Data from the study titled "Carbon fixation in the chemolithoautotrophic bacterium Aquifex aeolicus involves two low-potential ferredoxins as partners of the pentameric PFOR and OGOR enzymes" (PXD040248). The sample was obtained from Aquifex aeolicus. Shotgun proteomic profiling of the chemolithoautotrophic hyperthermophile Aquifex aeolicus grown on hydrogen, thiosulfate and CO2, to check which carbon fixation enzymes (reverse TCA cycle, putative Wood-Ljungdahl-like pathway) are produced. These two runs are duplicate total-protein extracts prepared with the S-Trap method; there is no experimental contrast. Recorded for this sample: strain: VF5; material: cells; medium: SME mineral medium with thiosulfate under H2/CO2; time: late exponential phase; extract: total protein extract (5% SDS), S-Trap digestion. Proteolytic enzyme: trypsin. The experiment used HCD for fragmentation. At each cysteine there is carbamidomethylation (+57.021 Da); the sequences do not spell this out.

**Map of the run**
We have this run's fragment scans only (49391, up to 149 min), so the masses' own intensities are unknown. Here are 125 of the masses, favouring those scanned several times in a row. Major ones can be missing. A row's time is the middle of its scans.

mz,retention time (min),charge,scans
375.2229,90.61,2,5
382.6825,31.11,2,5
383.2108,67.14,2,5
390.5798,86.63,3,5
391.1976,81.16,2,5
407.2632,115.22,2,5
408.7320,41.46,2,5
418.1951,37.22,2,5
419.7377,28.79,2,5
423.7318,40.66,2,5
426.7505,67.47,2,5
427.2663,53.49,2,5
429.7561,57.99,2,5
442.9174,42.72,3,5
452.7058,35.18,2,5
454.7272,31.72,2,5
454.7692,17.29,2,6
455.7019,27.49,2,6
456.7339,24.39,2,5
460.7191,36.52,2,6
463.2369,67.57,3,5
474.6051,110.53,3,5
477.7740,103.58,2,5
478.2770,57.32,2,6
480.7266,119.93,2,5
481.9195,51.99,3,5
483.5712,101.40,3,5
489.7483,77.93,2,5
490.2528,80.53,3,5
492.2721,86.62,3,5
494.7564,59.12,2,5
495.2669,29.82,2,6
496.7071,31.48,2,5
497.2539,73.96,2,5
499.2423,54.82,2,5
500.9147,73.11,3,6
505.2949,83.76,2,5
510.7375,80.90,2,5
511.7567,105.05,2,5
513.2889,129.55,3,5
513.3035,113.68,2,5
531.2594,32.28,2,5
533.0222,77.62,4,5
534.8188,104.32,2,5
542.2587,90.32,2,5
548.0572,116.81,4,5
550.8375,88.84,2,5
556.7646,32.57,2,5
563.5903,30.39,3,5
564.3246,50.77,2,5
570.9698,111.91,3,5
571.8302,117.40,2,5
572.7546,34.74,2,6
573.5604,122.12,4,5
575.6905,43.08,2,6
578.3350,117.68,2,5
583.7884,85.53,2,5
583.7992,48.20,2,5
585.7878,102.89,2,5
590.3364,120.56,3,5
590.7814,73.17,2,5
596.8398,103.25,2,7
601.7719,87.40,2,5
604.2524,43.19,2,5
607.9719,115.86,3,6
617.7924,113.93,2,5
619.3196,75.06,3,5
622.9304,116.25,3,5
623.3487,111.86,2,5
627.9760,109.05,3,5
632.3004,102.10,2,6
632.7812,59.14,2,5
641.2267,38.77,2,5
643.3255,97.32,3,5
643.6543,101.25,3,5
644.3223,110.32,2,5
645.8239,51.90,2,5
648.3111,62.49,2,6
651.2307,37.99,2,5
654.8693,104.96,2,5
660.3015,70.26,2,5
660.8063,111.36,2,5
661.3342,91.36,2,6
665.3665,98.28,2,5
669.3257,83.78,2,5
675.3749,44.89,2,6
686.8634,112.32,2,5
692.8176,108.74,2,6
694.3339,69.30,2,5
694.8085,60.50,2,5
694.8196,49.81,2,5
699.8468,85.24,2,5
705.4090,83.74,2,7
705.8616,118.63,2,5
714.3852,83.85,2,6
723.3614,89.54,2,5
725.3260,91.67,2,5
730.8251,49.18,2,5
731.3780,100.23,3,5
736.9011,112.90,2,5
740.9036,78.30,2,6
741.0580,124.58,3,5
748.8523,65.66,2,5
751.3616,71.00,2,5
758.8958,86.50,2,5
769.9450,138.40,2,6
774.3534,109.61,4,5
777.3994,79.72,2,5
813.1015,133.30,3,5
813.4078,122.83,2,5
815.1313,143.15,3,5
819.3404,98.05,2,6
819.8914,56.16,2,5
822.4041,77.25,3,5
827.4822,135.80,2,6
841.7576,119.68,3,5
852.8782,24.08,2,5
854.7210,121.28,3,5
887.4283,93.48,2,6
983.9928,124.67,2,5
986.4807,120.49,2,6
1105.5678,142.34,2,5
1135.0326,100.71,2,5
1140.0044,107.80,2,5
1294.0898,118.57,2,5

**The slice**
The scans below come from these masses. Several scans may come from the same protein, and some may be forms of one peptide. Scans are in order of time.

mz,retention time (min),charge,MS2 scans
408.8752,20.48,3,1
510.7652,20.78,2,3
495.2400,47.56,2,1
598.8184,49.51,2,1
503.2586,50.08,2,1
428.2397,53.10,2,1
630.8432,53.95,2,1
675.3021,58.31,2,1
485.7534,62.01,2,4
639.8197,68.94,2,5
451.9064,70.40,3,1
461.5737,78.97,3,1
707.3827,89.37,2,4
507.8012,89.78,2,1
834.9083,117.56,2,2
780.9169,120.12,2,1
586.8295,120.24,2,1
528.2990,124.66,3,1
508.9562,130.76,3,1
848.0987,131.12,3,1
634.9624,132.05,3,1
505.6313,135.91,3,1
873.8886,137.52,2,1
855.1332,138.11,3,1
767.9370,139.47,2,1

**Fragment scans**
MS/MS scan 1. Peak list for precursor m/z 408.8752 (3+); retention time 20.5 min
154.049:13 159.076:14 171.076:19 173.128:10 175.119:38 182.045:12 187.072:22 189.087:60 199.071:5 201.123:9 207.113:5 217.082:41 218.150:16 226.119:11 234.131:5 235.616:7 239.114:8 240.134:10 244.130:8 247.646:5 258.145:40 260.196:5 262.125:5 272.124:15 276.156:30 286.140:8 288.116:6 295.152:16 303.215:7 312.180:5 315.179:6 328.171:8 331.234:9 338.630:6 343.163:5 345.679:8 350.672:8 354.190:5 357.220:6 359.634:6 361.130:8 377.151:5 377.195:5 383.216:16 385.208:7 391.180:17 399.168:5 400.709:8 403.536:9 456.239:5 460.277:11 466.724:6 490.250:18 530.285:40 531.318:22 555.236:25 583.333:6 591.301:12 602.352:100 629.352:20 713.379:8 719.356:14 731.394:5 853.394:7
What each peak is:
- 276.16: y2
- 391.18: y3
- 490.25: y4
- 591.30: y5
- 853.39: y7
- 244.13: b2
- 258.15: y2-H2O
- 226.12: b2-H2O
- 235.62: b4-NH3++
- 466.72: b8-NH3++
Rank 1: KDKDFTVDEK
Chance of being right: 0.95
Source protein: Protein translocase subunit SecA (secA, O67718)

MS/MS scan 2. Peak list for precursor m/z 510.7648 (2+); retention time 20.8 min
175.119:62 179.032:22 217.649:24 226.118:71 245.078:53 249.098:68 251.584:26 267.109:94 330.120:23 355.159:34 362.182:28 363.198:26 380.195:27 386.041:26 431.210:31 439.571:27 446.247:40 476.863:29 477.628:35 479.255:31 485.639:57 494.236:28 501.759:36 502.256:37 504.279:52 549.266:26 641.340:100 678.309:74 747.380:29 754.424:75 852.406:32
What each peak is:
- 175.12: y1
- 504.28: y4
- 641.34: y5
- 754.42: y6
- 446.25: y7++
- 267.11: b2
- 380.20: b3
- 249.10: b2-H2O
- 362.18: b3-H2O
- 501.76: prec-H2O++
- 502.26: prec-NH3++
Rank 1: EHLHTLDR
Chance of being right: 0.99
Source protein: Protein translocase subunit SecA (secA, O67718)

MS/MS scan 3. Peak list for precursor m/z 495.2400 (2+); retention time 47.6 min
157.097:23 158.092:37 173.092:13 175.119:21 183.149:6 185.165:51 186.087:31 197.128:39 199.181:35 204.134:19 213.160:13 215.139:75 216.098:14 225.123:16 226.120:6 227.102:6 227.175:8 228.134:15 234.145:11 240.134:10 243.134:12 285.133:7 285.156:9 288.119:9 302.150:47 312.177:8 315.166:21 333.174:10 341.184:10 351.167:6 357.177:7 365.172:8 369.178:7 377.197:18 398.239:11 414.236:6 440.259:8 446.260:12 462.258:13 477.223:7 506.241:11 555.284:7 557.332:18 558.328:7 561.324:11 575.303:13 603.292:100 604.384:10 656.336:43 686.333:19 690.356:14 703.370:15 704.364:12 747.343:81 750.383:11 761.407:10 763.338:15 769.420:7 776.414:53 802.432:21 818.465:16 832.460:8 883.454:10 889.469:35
What each peak is:
- 175.12: y1
- 377.20: y3
- 506.24: y4
- 603.29: y5
- 302.15: y5++
- 747.34: y7
- 243.13: b2
- 158.09: y1-NH3
- 365.17: y7-H2O++
- 225.12: b2-H2O
- 369.18: b4-H2O
- 215.14: a2
Rank 1: EIGSPEAMR
Chance of being right: 0.99
Source protein: Protein translocase subunit SecA (secA, O67718)
Likely also present: NAVQEIEGK, 2+, precursor 494.26. Ions: b2 186.09, y2 204.13, b3 285.16, y3 333.17, y4 446.26, y5 575.30, y7 802.43

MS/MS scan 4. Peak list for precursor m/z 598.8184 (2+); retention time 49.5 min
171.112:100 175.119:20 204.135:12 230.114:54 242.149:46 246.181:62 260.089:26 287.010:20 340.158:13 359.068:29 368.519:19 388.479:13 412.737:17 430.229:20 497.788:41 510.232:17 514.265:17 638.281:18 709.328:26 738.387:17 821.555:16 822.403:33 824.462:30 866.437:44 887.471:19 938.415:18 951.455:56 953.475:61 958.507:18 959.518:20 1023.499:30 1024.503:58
What each peak is:
- 246.18: y2
- 824.46: y7
- 412.74: y7++
- 497.79: y9++
- 260.09: b3
- 510.23: b5
- 709.33: b7
- 822.40: b8
- 951.46: b9
Rank 1: SDGLHQAIEVK
Chance of being right: 0.99
Source protein: Protein translocase subunit SecA (secA, O67718)

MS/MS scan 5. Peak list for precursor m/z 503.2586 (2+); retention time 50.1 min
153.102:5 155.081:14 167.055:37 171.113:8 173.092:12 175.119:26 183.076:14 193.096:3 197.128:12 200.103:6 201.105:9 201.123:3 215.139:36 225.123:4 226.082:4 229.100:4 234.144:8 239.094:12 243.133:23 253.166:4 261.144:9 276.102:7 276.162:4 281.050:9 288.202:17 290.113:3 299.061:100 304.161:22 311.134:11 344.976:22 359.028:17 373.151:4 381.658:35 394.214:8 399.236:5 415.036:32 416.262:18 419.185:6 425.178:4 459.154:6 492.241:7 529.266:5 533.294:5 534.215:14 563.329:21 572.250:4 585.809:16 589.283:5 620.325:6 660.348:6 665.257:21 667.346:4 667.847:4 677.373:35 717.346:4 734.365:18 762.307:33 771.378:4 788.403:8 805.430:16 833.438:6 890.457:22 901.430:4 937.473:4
What each peak is:
- 175.12: y1
- 288.20: y2
- 416.26: y3
- 563.33: y4
- 677.37: y5
- 805.43: y6
- 399.24: y3-NH3
- 660.35: y5-NH3
- 788.40: y6-NH3
- 183.08: b2-H2O
- 311.13: b3-H2O
- 425.18: b4-H2O
- 572.25: b5-H2O
- 173.09: a2
Rank 1: EAQNFQIR
Chance of being right: 0.99
Source protein: Protein translocase subunit SecA (secA, O67718)

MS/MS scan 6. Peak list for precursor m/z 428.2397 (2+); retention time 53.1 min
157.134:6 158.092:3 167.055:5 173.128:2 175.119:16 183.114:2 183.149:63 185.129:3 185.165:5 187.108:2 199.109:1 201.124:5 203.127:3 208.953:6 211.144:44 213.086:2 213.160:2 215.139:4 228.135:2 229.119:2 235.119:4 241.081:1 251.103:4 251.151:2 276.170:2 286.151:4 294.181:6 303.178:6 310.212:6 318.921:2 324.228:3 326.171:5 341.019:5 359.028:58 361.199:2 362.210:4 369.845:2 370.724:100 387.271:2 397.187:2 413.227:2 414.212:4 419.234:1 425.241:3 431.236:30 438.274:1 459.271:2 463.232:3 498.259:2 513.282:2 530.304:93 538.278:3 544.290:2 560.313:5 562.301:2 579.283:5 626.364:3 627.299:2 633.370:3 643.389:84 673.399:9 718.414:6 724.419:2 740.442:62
What each peak is: none
Rank 1: no peptide assigned

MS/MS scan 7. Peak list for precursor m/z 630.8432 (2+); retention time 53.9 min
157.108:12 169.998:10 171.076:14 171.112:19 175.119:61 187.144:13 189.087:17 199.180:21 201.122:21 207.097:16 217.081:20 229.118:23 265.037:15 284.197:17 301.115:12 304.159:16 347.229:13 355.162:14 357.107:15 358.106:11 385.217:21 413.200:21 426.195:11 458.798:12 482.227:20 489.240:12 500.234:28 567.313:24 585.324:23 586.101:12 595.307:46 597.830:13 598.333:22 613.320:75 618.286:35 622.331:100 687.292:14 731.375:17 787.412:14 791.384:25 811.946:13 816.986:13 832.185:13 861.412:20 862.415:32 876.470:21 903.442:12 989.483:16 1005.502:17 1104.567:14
What each peak is:
- 175.12: y1
- 876.47: y7
- 1005.50: y8
- 1104.57: y9
- 385.22: b3
- 157.11: y1-H2O
- 622.33: prec-NH3++
Rank 1: RVEAQNFQIR
Chance of being right: 0.90
Source protein: Protein translocase subunit SecA (secA, O67718)

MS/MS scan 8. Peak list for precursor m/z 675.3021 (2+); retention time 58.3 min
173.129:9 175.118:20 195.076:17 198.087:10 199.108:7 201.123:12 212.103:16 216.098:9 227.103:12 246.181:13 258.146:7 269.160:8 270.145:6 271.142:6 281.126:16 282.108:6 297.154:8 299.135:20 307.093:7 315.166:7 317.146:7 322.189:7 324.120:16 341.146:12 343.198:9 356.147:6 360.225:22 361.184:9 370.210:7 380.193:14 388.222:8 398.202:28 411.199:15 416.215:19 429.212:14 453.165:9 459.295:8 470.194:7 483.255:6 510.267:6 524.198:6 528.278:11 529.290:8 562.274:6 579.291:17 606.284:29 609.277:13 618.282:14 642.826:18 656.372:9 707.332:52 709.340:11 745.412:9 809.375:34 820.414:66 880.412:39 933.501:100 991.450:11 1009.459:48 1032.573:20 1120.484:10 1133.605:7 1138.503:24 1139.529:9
What each peak is:
- 175.12: y1
- 322.19: y2
- 579.29: y4
- 809.38: y6
- 880.41: y7
- 1009.46: y8
- 1138.50: y9
- 618.28: y10++
- 212.10: b2
- 341.15: b3
- 470.19: b4
- 991.45: y8-H2O
- 1120.48: y9-H2O
- 609.28: y10-H2O++
- 195.08: b2-NH3
- 324.12: b3-NH3
- 453.17: b4-NH3
- 524.20: b5-NH3
- 356.15: PEE internal
Rank 1: NPEEATEEQFR
Chance of being right: 0.99
Source protein: Protein translocase subunit SecA (secA, O67718)

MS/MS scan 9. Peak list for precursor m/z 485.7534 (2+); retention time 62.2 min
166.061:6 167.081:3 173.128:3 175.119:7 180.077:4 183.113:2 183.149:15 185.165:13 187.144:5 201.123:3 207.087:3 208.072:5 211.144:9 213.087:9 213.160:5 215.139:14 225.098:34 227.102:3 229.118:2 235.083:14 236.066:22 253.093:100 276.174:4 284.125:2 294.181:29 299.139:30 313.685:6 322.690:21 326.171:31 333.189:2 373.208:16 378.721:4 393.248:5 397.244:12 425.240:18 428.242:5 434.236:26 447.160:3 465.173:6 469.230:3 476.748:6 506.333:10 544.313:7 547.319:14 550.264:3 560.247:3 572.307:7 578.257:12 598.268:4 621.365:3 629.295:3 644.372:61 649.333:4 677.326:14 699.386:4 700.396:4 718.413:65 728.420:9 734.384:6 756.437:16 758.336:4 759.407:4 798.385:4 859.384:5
What each peak is:
- 294.18: y2
- 393.25: y3
- 506.33: y4
- 621.37: y5
- 718.41: y6
- 428.24: y7++
- 253.09: b2
- 465.17: b4
- 578.26: b5
- 677.33: b6
- 700.40: y6-H2O
- 235.08: b2-H2O
- 447.16: b4-H2O
- 560.25: b5-H2O
- 225.10: a2
- 550.26: a5
- 649.33: a6
- 476.75: prec-H2O++
- 185.17: LV-CO internal
- 201.12: DL-CO internal
- 213.09: PD internal
- 213.16: LV internal
- 229.12: DL internal
- 326.17: PDL internal
- 425.24: PDLV internal
- 572.31: PDLVF internal
Rank 1: DHPDLVFK
Chance of being right: 0.99
Source protein: Protein translocase subunit SecA (secA, O67718)

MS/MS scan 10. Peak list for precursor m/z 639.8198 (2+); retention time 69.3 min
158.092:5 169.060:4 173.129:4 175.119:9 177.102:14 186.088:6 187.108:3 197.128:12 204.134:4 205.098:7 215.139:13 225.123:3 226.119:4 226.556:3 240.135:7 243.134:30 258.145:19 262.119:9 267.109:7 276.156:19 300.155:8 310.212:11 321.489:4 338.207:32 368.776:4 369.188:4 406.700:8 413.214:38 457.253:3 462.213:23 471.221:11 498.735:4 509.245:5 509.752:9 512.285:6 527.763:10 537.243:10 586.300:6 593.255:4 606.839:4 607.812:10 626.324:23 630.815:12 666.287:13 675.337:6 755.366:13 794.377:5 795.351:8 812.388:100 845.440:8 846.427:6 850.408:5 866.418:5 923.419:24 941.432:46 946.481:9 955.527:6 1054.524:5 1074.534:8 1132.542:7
What each peak is:
- 276.16: y2
- 413.21: y3
- 512.29: y4
- 626.32: y5
- 755.37: y6
- 812.39: y7
- 406.70: y7++
- 941.43: y8
- 471.22: y8++
- 1054.52: y9
- 527.76: y9++
- 225.12: b2
- 338.21: b3
- 866.42: b8
- 1132.54: b10
- 258.15: y2-H2O
- 369.19: y6-H2O++
- 794.38: y7-H2O
- 795.35: y7-NH3
- 923.42: y8-H2O
- 462.21: y8-H2O++
- 197.13: a2
- 310.21: a3
- 630.82: prec-H2O++
- 215.14: LE-CO internal
- 243.13: LE internal
- 267.11: HE internal
- 300.16: LEG internal
Rank 1: (pyro)-QLLEGENVHEK
Chance of being right: 0.99
Source protein: Protein translocase subunit SecA (secA, O67718)

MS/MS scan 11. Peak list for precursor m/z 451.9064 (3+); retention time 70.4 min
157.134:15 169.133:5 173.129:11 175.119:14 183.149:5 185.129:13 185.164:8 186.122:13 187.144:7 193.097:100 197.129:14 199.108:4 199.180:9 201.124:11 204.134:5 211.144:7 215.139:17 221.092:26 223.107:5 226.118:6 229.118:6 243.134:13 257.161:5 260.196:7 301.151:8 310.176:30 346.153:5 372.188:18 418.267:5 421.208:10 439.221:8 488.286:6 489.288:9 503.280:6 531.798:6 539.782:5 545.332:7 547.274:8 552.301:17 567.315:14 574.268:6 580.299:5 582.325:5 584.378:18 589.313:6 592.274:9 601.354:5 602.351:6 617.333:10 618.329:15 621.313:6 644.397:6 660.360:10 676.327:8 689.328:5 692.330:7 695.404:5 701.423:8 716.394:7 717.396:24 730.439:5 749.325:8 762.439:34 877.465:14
What each peak is:
- 310.18: y2
- 439.22: y3
- 552.30: y4
- 762.44: y6
- 877.47: y7
- 503.28: y8++
- 531.80: y9++
- 567.32: y10++
- 221.09: b2
- 592.27: b6
- 689.33: b7
- 421.21: y3-H2O
- 574.27: b6-H2O
- 193.10: a2
- 257.16: AGK internal
- 301.15: GKD internal
- 372.19: AGKD internal
Rank 1: GYAGKDPLIEYK
Chance of being right: 0.99
Source protein: Protein translocase subunit SecA (secA, O67718)

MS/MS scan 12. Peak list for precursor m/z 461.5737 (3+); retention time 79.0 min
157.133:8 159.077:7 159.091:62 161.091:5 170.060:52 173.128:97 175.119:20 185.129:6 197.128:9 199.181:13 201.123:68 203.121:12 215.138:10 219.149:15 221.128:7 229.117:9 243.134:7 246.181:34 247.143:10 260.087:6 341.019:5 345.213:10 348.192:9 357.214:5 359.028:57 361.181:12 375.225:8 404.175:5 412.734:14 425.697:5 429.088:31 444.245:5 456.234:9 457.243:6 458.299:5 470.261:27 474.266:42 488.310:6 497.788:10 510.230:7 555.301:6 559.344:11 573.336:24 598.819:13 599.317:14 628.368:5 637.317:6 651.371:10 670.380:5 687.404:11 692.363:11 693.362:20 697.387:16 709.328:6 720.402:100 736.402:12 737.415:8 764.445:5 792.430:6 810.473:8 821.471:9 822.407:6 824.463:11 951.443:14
Relative to scan 4, this peptide measures about 186.08 Da heavier. Shared peaks include that scan's y2, y7, y7++ and y9++.
What each peak is:
- 246.18: y2
- 375.23: y3
- 488.31: y4
- 559.34: y5
- 687.40: y6
- 824.46: y7
- 412.73: y7++
- 497.79: y9++
- 555.30: y10++
- 598.82: y11++
- 357.21: y3-H2O
- 670.38: y6-NH3
- 404.18: b7-NH3++
- 159.09: Imm-W
- 599.32: y11++ isotope
Rank 1: WSDGLHQAIEVK
Chance of being right: 0.99
Source protein: Protein translocase subunit SecA (secA, O67718)

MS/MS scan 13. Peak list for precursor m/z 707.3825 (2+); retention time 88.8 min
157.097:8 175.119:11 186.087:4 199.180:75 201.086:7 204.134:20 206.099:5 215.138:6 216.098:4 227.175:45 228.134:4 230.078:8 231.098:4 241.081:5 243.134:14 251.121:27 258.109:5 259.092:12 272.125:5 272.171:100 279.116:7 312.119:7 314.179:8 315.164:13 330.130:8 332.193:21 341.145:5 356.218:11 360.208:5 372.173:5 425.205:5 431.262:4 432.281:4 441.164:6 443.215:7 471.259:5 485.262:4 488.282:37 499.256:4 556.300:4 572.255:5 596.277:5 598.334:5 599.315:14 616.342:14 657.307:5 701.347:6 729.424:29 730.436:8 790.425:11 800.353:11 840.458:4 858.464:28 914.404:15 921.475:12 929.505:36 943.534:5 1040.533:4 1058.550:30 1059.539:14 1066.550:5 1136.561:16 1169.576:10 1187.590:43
What each peak is:
- 204.13: y2
- 332.19: y3
- 431.26: y4
- 488.28: y5
- 616.34: y6
- 729.42: y7
- 858.46: y8
- 929.51: y9
- 1058.55: y10
- 1187.59: y11
- 227.18: b2
- 356.22: b3
- 485.26: b4
- 556.30: b5
- 314.18: y3-H2O
- 315.16: y3-NH3
- 471.26: y5-NH3
- 599.32: y6-NH3
- 840.46: y8-H2O
- 1040.53: y10-H2O
- 1169.58: y11-H2O
- 199.18: a2
- 157.10: GV internal
- 186.09: QG internal
- 201.09: EA internal
- 215.14: LE-CO internal
- 228.13: VQ internal
- 231.10: EE-CO internal
- 241.08: EE-H2O internal
- 243.13: LE internal
- 259.09: EE internal
- 312.12: EEA-H2O internal
- 330.13: EEA internal
- 443.22: LEEA internal
Rank 1: LLEEAELQGVQGK
Chance of being right: 0.99
Source protein: Protein translocase subunit SecA (secA, O67718)

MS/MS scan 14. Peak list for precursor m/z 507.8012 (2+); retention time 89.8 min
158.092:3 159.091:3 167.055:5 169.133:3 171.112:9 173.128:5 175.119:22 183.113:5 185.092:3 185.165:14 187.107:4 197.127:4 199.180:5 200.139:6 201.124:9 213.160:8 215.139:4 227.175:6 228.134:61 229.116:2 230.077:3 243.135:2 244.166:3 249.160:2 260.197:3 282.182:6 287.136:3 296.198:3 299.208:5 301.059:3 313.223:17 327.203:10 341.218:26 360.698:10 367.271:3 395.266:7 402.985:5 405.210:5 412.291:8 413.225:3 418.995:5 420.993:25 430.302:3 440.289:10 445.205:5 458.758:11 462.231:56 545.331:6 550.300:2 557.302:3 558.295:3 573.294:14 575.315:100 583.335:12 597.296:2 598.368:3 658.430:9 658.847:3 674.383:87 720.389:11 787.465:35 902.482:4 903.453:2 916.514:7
What each peak is:
- 175.12: y1
- 405.21: y3
- 462.23: y4
- 575.32: y5
- 674.38: y6
- 787.47: y7
- 228.13: b3
- 341.22: b4
- 440.29: b5
- 158.09: y1-NH3
- 287.14: y2-NH3
- 445.21: y4-NH3
- 557.30: y5-H2O
- 200.14: a3
- 313.22: a4
- 412.29: a5
- 171.11: GL internal
- 185.17: LV-CO internal
- 199.18: LL-CO internal
- 213.16: LV internal
- 227.18: LL internal
Rank 1: GGLLVIGTER
Chance of being right: 0.99
Source protein: Protein translocase subunit SecA (secA, O67718)

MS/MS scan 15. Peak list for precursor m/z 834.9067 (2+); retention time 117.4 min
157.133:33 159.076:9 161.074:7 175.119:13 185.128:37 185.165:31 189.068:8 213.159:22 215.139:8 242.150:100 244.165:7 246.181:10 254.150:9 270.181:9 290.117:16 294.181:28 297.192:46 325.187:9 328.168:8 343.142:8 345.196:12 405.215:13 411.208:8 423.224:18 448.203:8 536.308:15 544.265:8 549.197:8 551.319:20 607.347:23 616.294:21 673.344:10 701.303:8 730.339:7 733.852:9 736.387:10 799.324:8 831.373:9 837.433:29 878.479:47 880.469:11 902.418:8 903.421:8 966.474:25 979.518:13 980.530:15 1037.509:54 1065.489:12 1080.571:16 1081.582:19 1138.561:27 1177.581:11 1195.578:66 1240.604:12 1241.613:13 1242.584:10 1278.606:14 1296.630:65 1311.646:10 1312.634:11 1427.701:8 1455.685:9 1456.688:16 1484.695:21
What each peak is:
- 294.18: y2
- 423.22: y3
- 536.31: y4
- 607.35: y5
- 736.39: y6
- 837.43: y7
- 966.47: y8
- 1037.51: y9
- 1138.56: y10
- 1195.58: y11
- 1296.63: y12
- 1484.70: y14
- 185.13: b2
- 242.15: b3
- 405.22: y3-H2O
- 1177.58: y11-H2O
- 157.13: a2
- 159.08: TG internal
- 161.07: GM-CO internal
- 189.07: GM internal
- 290.12: GMT internal
Rank 1: LAGMTGTAETEALEFK
Chance of being right: 0.90
Source protein: Protein translocase subunit SecA (secA, O67718)
Likely also present: LVGSACTTPMVSFAVK, 2+, precursor 834.43. Ions: b2 213.16, y2 246.18, b3 270.18, y5 551.32, y8 878.48, y10 1080.57, y11 1240.60, y12 1311.65, y14 1455.69

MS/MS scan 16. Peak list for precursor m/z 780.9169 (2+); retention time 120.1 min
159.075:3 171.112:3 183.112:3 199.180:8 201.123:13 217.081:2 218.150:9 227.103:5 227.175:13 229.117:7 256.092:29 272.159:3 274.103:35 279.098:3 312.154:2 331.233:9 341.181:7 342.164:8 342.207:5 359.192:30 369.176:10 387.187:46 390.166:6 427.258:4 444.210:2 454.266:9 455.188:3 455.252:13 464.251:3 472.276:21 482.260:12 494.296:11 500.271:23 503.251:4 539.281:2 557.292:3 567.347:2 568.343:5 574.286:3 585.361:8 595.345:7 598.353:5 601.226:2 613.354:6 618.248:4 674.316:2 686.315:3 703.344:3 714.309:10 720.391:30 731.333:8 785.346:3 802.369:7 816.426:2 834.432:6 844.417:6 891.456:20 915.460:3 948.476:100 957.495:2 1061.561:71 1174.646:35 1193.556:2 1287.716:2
What each peak is:
- 218.15: y2
- 331.23: y3
- 494.30: y4
- 720.39: y6
- 834.43: y7
- 891.46: y8
- 948.48: y9
- 1061.56: y10
- 1174.65: y11
- 159.08: b2
- 274.10: b3
- 387.19: b4
- 500.27: b5
- 613.35: b6
- 201.12: y2-NH3
- 816.43: y7-H2O
- 256.09: b3-H2O
- 369.18: b4-H2O
- 482.26: b5-H2O
- 595.35: b6-H2O
- 359.19: a4
- 472.28: a5
- 585.36: a6
- 171.11: LG internal
- 199.18: IL-CO internal
- 217.08: TD internal
- 227.10: PE internal
- 227.18: IL internal
- 229.12: DI internal
- 390.17: PEY internal
- 503.25: PEYL internal
- 574.29: PEYLA internal
Rank 1: GTDILLGGNPEYLAK
Chance of being right: 0.99
Source protein: Protein translocase subunit SecA (secA, O67718)

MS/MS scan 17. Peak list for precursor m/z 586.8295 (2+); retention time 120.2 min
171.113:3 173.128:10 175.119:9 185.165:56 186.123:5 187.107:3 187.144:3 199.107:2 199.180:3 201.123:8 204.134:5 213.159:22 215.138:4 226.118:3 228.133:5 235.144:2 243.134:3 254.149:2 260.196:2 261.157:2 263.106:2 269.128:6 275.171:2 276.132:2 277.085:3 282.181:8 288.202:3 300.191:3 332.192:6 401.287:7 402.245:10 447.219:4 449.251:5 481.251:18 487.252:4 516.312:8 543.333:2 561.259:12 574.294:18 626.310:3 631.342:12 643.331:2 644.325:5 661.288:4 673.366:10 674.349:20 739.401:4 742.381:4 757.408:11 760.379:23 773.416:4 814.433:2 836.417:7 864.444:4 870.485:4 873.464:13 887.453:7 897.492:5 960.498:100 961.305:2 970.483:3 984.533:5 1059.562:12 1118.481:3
What each peak is:
- 175.12: y1
- 288.20: y2
- 401.29: y3
- 516.31: y4
- 631.34: y5
- 760.38: y6
- 873.46: y7
- 960.50: y8
- 1059.56: y9
- 213.16: b2
- 300.19: b3
- 282.18: b3-H2O
- 185.17: a2
- 173.13: SL-CO internal
- 187.11: VS internal
- 201.12: SL internal
- 215.14: LE-CO internal
- 243.13: LE internal
Rank 1: IVSLEDDLLR
Chance of being right: 0.99
Source protein: Protein translocase subunit SecA (secA, O67718)

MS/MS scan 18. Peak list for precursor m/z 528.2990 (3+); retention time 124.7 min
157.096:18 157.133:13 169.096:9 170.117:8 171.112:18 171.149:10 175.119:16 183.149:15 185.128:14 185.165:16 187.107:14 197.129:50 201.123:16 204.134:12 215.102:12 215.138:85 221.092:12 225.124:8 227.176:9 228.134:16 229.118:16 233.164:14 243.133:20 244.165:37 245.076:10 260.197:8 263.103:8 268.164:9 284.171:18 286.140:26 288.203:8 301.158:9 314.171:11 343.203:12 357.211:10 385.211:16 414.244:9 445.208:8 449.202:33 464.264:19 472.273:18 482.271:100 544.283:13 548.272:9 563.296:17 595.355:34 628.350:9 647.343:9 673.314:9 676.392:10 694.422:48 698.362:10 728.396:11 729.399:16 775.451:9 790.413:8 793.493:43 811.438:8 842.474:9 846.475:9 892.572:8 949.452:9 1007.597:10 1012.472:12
What each peak is:
- 284.17: y2
- 482.27: y4
- 595.36: y5
- 694.42: y6
- 793.49: y7
- 243.13: b2
- 464.26: y4-H2O
- 225.12: b2-H2O
- 445.21: b4-H2O
- 673.31: b6-H2O
- 215.14: a2
- 286.14: GLD internal
- 314.17: DVV internal
- 449.20: YGLD internal
Rank 1: EIYGLDVVVIPTHK
Chance of being right: 0.99
Source protein: Protein translocase subunit SecA (secA, O67718)

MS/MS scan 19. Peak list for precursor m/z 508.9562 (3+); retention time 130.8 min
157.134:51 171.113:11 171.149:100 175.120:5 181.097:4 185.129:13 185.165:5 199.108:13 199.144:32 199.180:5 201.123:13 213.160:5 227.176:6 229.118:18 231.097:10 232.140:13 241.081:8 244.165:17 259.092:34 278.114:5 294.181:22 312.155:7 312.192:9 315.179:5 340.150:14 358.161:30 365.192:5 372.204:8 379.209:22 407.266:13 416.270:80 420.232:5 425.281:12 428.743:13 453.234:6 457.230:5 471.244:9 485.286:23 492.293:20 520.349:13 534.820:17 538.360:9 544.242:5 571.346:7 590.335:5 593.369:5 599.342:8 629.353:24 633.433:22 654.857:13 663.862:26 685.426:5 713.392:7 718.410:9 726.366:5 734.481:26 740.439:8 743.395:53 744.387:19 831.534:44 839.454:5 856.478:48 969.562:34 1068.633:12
What each peak is:
- 175.12: y1
- 232.14: y2
- 379.21: y3
- 492.29: y4
- 629.35: y5
- 315.18: y5++
- 743.40: y6
- 372.20: y6++
- 856.48: y7
- 428.74: y7++
- 969.56: y8
- 485.29: y8++
- 1068.63: y9
- 534.82: y9++
- 599.34: y10++
- 663.86: y11++
- 713.39: y12++
- 199.14: b2
- 457.23: b4
- 726.37: y6-NH3
- 839.45: y7-NH3
- 420.23: y7-NH3++
- 590.34: y10-H2O++
- 654.86: y11-H2O++
- 171.15: a2
- 185.17: VL-CO internal
- 199.18: LL-CO internal
- 201.12: VE-CO internal
- 213.16: VL internal
- 227.18: LL internal
- 229.12: VE internal
- 231.10: EE-CO internal
- 241.08: EE-H2O internal
- 259.09: EE internal
- 340.15: VEE-H2O internal
- 358.16: VEE internal
- 365.19: LNH internal
- 471.24: EEVL internal
Rank 1: VVEEVLLNHIFGR
Chance of being right: 0.99
Source protein: Protein translocase subunit SecA (secA, O67718)

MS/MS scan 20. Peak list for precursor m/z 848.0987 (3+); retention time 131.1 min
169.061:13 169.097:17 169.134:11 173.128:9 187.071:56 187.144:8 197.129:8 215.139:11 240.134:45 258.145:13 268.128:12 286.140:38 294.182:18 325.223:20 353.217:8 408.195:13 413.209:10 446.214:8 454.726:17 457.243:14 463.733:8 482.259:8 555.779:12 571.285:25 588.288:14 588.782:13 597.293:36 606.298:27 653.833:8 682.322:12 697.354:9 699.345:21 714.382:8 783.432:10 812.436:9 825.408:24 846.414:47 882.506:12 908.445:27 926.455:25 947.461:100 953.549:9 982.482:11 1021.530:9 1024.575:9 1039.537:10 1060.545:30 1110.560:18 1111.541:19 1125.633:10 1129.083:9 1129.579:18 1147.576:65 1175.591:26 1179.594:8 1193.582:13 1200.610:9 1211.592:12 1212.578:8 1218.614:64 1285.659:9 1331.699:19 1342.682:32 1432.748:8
What each peak is:
- 294.18: y2
- 457.24: y3
- 571.29: y4
- 699.35: y5
- 846.41: y6
- 947.46: y7
- 1060.55: y8
- 1147.58: y9
- 1218.61: y10
- 1331.70: y11
- 1432.75: y12
- 1129.08: y19++
- 187.07: b2
- 286.14: b3
- 482.26: b5
- 982.48: b9
- 555.78: b10++
- 1211.59: b11
- 606.30: b11++
- 682.32: y5-NH3
- 1200.61: y10-H2O
- 169.06: b2-H2O
- 268.13: b3-H2O
- 1193.58: b11-H2O
- 597.29: b11-H2O++
- 653.83: b12-H2O++
- 258.15: a3
- 169.13: VP-CO internal
- 187.14: TL-CO internal
- 197.13: VP internal
- 215.14: TL internal
- 325.22: PVK internal
- 353.22: GVPV internal
- 697.35: PVKEEN internal
- 1129.58: y19++ isotope
Rank 1: EGVPVKEENQTLASITFQNYFK
Chance of being right: 0.99
Source protein: Protein translocase subunit SecA (secA, O67718)

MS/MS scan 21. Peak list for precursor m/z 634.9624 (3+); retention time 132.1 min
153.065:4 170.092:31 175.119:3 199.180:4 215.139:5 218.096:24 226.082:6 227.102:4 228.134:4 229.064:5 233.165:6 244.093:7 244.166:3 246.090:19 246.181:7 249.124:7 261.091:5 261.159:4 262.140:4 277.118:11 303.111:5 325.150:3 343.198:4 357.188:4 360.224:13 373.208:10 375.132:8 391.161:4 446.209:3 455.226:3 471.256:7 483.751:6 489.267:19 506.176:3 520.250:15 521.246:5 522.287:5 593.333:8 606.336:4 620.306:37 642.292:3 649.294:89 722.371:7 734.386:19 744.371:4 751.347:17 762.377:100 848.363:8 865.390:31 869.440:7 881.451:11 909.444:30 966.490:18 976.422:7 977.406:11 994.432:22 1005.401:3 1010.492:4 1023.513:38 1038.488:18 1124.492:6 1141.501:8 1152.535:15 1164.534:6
What each peak is:
- 246.18: y2
- 360.22: y3
- 489.27: y4
- 620.31: y5
- 751.35: y6
- 865.39: y7
- 994.43: y8
- 1141.50: y9
- 357.19: b3
- 520.25: b4
- 649.29: b5
- 325.15: b5++
- 762.38: b6
- 909.44: b7
- 455.23: b7++
- 1038.49: b8
- 1152.54: b9
- 642.29: b10++
- 343.20: y3-NH3
- 471.26: y4-H2O
- 848.36: y7-NH3
- 976.42: y8-H2O
- 977.41: y8-NH3
- 170.09: b3-H2O++
- 744.37: b6-H2O
- 734.39: a6
- 881.45: a7
- 1010.49: a8
- 226.08: EN-H2O internal
- 233.17: LF-CO internal
- 244.09: EN internal
- 249.12: FE-CO internal
- 261.09: ME internal
- 261.16: LF internal
- 277.12: FE internal
- 375.13: ENM internal
- 391.16: FEN internal
- 506.18: ENMM internal
Rank 1: REAYELFENMMENVK
Chance of being right: 0.99
Source protein: Protein translocase subunit SecA (secA, O67718)
Likely also present: NMGPFEAFLDK, 2+, precursor 634.80. Ions: b2 246.09, y2 262.14, b3 303.11, y5 593.33, y6 722.37, y7 869.44, y8 966.49, y9 1023.51

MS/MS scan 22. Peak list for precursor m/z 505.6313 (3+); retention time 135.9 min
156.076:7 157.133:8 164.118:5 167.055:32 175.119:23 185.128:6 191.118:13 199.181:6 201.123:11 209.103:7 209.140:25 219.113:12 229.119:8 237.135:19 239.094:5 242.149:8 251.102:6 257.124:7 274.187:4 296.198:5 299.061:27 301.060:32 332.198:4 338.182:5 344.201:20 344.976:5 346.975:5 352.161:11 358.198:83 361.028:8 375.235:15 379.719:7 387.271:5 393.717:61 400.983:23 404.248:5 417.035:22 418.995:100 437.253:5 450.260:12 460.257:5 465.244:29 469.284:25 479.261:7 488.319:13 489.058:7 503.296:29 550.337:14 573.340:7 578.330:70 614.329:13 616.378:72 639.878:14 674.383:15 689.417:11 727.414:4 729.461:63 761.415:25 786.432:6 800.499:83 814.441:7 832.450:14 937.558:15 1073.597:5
What each peak is:
- 175.12: y1
- 375.24: y3
- 503.30: y4
- 616.38: y5
- 729.46: y6
- 800.50: y7
- 937.56: y8
- 469.28: y8++
- 639.88: y11++
- 689.42: y12++
- 237.14: b2
- 352.16: b3
- 465.24: b4
- 578.33: b5
- 358.20: b6++
- 786.43: b7
- 393.72: b7++
- 450.26: b8++
- 209.14: a2
- 437.25: a4
- 550.34: a5
- 157.13: AI-CO internal
- 185.13: AI internal
- 201.12: SI internal
- 209.10: HA internal
- 229.12: DL internal
- 242.15: LQ internal
- 479.26: DLLH internal
Rank 1: HVDLLHAILQSIR
Chance of being right: 0.99
Source protein: Protein translocase subunit SecA (secA, O67718)

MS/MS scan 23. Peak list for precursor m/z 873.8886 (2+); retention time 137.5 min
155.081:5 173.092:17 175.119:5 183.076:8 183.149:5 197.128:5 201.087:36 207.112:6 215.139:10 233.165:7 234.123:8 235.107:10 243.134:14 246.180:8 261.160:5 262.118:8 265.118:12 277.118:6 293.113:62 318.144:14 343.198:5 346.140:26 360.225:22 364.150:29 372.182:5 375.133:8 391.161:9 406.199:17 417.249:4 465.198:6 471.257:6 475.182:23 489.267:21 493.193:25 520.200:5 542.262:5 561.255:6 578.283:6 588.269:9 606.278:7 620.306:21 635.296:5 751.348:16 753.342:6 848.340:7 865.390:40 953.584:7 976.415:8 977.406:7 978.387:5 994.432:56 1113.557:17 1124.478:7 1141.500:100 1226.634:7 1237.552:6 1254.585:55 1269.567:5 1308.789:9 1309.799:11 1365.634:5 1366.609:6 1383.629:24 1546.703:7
Against scan 21, the neutral mass is about 156.10 Da lighter. Shared peaks include scan 21's y2, y3, y4, y5, y6, y7, y8 and y9. Shifted by that mass: scan 21's b3 to 201.09 (b2 here), b4 to 364.15 (b3 here), b5 to 493.19 (b4 here), b6 to 606.28 (b5 here), b7 to 753.34 (b6 here).
What each peak is:
- 246.18: y2
- 360.23: y3
- 489.27: y4
- 620.31: y5
- 751.35: y6
- 865.39: y7
- 994.43: y8
- 1141.50: y9
- 1254.59: y10
- 1383.63: y11
- 1546.70: y12
- 201.09: b2
- 364.15: b3
- 493.19: b4
- 606.28: b5
- 753.34: b6
- 343.20: y3-NH3
- 471.26: y4-H2O
- 976.42: y8-H2O
- 977.41: y8-NH3
- 1124.48: y9-NH3
- 1237.55: y10-NH3
- 1366.61: y11-NH3
- 183.08: b2-H2O
- 346.14: b3-H2O
- 475.18: b4-H2O
- 588.27: b5-H2O
- 173.09: a2
- 465.20: a4
- 578.28: a5
- 207.11: AY-CO internal
- 215.14: EL-CO internal
- 233.17: LF-CO internal
- 235.11: AY internal
- 243.13: EL internal
- 261.16: LF internal
- 265.12: YE-CO internal
- 277.12: FE internal
- 293.11: YE internal
- 375.13: ENM internal
- 391.16: FEN internal
- 406.20: YEL internal
Rank 1: EAYELFENMMENVK
Chance of being right: 0.99
Source protein: Protein translocase subunit SecA (secA, O67718)

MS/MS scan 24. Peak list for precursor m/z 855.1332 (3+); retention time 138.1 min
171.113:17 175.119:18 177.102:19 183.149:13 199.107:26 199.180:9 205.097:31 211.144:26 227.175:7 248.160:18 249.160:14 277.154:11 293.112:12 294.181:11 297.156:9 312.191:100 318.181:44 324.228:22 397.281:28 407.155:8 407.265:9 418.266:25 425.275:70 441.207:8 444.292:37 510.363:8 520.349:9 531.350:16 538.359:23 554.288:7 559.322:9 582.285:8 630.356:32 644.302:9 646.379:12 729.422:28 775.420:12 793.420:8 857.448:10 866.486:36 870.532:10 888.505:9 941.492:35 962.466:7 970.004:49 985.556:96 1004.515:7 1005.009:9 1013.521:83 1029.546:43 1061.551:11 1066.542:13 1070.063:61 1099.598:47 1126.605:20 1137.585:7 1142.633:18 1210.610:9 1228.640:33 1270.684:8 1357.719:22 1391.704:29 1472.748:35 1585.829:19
What each peak is:
- 175.12: y1
- 444.29: y4
- 559.32: y5
- 630.36: y6
- 729.42: y7
- 866.49: y8
- 1029.55: y9
- 1142.63: y10
- 1270.68: y11
- 1357.72: y12
- 1472.75: y13
- 1585.83: y14
- 793.42: y14++
- 857.45: y15++
- 941.49: y17++
- 970.00: y18++
- 1013.52: y19++
- 1070.06: y20++
- 1126.61: y21++
- 199.11: b2
- 312.19: b3
- 425.28: b4
- 538.36: b5
- 1004.52: y19-H2O++
- 1005.01: y19-NH3++
- 1061.55: y20-NH3++
- 294.18: b3-H2O
- 407.27: b4-H2O
- 520.35: b5-H2O
- 171.11: a2
- 397.28: a4
- 510.36: a5
- 183.15: PL-CO internal
- 199.18: LI-CO internal
- 211.14: PL internal
- 227.18: LI internal
- 249.16: IY-CO internal
- 277.15: IY internal
- 297.16: PAQ internal
- 324.23: PLI internal
Rank 1: TPLIISGPAQIDSQIYHVADAVVR
Chance of being right: 0.99
Source protein: Protein translocase subunit SecA (secA, O67718)
Likely also present: GFLYENPLEDIGITK, 2+, precursor 854.94. Ions: b2 205.10, y2 248.16, b3 318.18, y4 418.27, y5 531.35, y6 646.38, y7 775.42, y8 888.51, y9 985.56, y10 1099.60, y11 1228.64, y12 1391.70

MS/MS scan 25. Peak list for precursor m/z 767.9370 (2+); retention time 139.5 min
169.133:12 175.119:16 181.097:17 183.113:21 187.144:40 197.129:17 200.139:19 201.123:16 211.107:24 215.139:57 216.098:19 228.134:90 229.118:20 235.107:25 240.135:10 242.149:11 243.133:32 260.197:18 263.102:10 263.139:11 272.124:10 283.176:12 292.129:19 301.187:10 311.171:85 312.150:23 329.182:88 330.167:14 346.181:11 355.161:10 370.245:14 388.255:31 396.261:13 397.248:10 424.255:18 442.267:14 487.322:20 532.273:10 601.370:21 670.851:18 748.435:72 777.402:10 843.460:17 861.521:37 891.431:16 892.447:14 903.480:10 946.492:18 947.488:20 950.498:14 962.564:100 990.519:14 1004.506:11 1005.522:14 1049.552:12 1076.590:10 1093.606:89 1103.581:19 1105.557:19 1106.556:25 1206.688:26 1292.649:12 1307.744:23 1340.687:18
What each peak is:
- 260.20: y2
- 388.26: y3
- 487.32: y4
- 601.37: y5
- 748.44: y6
- 861.52: y7
- 962.56: y8
- 1093.61: y9
- 1206.69: y10
- 1307.74: y11
- 228.13: b2
- 329.18: b3
- 442.27: b4
- 370.25: y3-H2O
- 1076.59: y9-NH3
- 211.11: b2-NH3
- 311.17: b3-H2O
- 424.26: b4-H2O
- 200.14: a2
- 301.19: a3
- 187.14: TL-CO internal
- 197.13: TL-H2O internal
- 215.14: TL internal
- 216.10: NT internal
- 242.15: QI internal
- 346.18: TLM internal
Rank 1: LNTLMTLFNVQIK
Chance of being right: 0.99
Source protein: Protein translocase subunit SecA (secA, O67718)

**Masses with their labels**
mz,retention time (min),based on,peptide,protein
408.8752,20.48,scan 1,KDKDFTVDEK,secA
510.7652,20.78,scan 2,EHLHTLDR,secA
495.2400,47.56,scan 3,EIGSPEAMR,secA
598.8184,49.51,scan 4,SDGLHQAIEVK,secA
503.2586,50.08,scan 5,EAQNFQIR,secA
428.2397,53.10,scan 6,unassigned,-
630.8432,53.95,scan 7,RVEAQNFQIR,secA
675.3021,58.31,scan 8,NPEEATEEQFR,secA
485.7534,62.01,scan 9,DHPDLVFK,secA
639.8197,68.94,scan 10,(pyro)-QLLEGENVHEK,secA
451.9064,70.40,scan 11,GYAGKDPLIEYK,secA
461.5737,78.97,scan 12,WSDGLHQAIEVK,secA
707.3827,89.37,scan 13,LLEEAELQGVQGK,secA
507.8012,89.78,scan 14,GGLLVIGTER,secA
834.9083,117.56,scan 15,LAGMTGTAETEALEFK,secA
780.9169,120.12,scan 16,GTDILLGGNPEYLAK,secA
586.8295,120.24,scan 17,IVSLEDDLLR,secA
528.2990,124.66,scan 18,EIYGLDVVVIPTHK,secA
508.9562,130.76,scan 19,VVEEVLLNHIFGR,secA
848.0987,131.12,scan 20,EGVPVKEENQTLASITFQNYFK,secA
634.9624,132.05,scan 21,REAYELFENMMENVK,secA
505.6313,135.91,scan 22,HVDLLHAILQSIR,secA
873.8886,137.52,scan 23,EAYELFENMMENVK,secA
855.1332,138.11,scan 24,TPLIISGPAQIDSQIYHVADAVVR,secA
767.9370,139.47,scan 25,LNTLMTLFNVQIK,secA

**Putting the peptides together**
- Scans 1, 2, 3, 4, 5, 7, 8, 9, 10, 11, 12, 13, 14, 15, 16, 17, 18, 19, 20, 21, 22, 23, 24 and 25: 24 peptides of Protein translocase subunit SecA (secA, O67718). These scans cover residues 282-305, 309-318, 346-358, 392-425, 430-459, 465-472, 481-493, 593-607, 616-626, 647-656, 682-691, 728-737, 760-770, 841-849, 866-873, 882-921 and 940-952 of its 984 residues.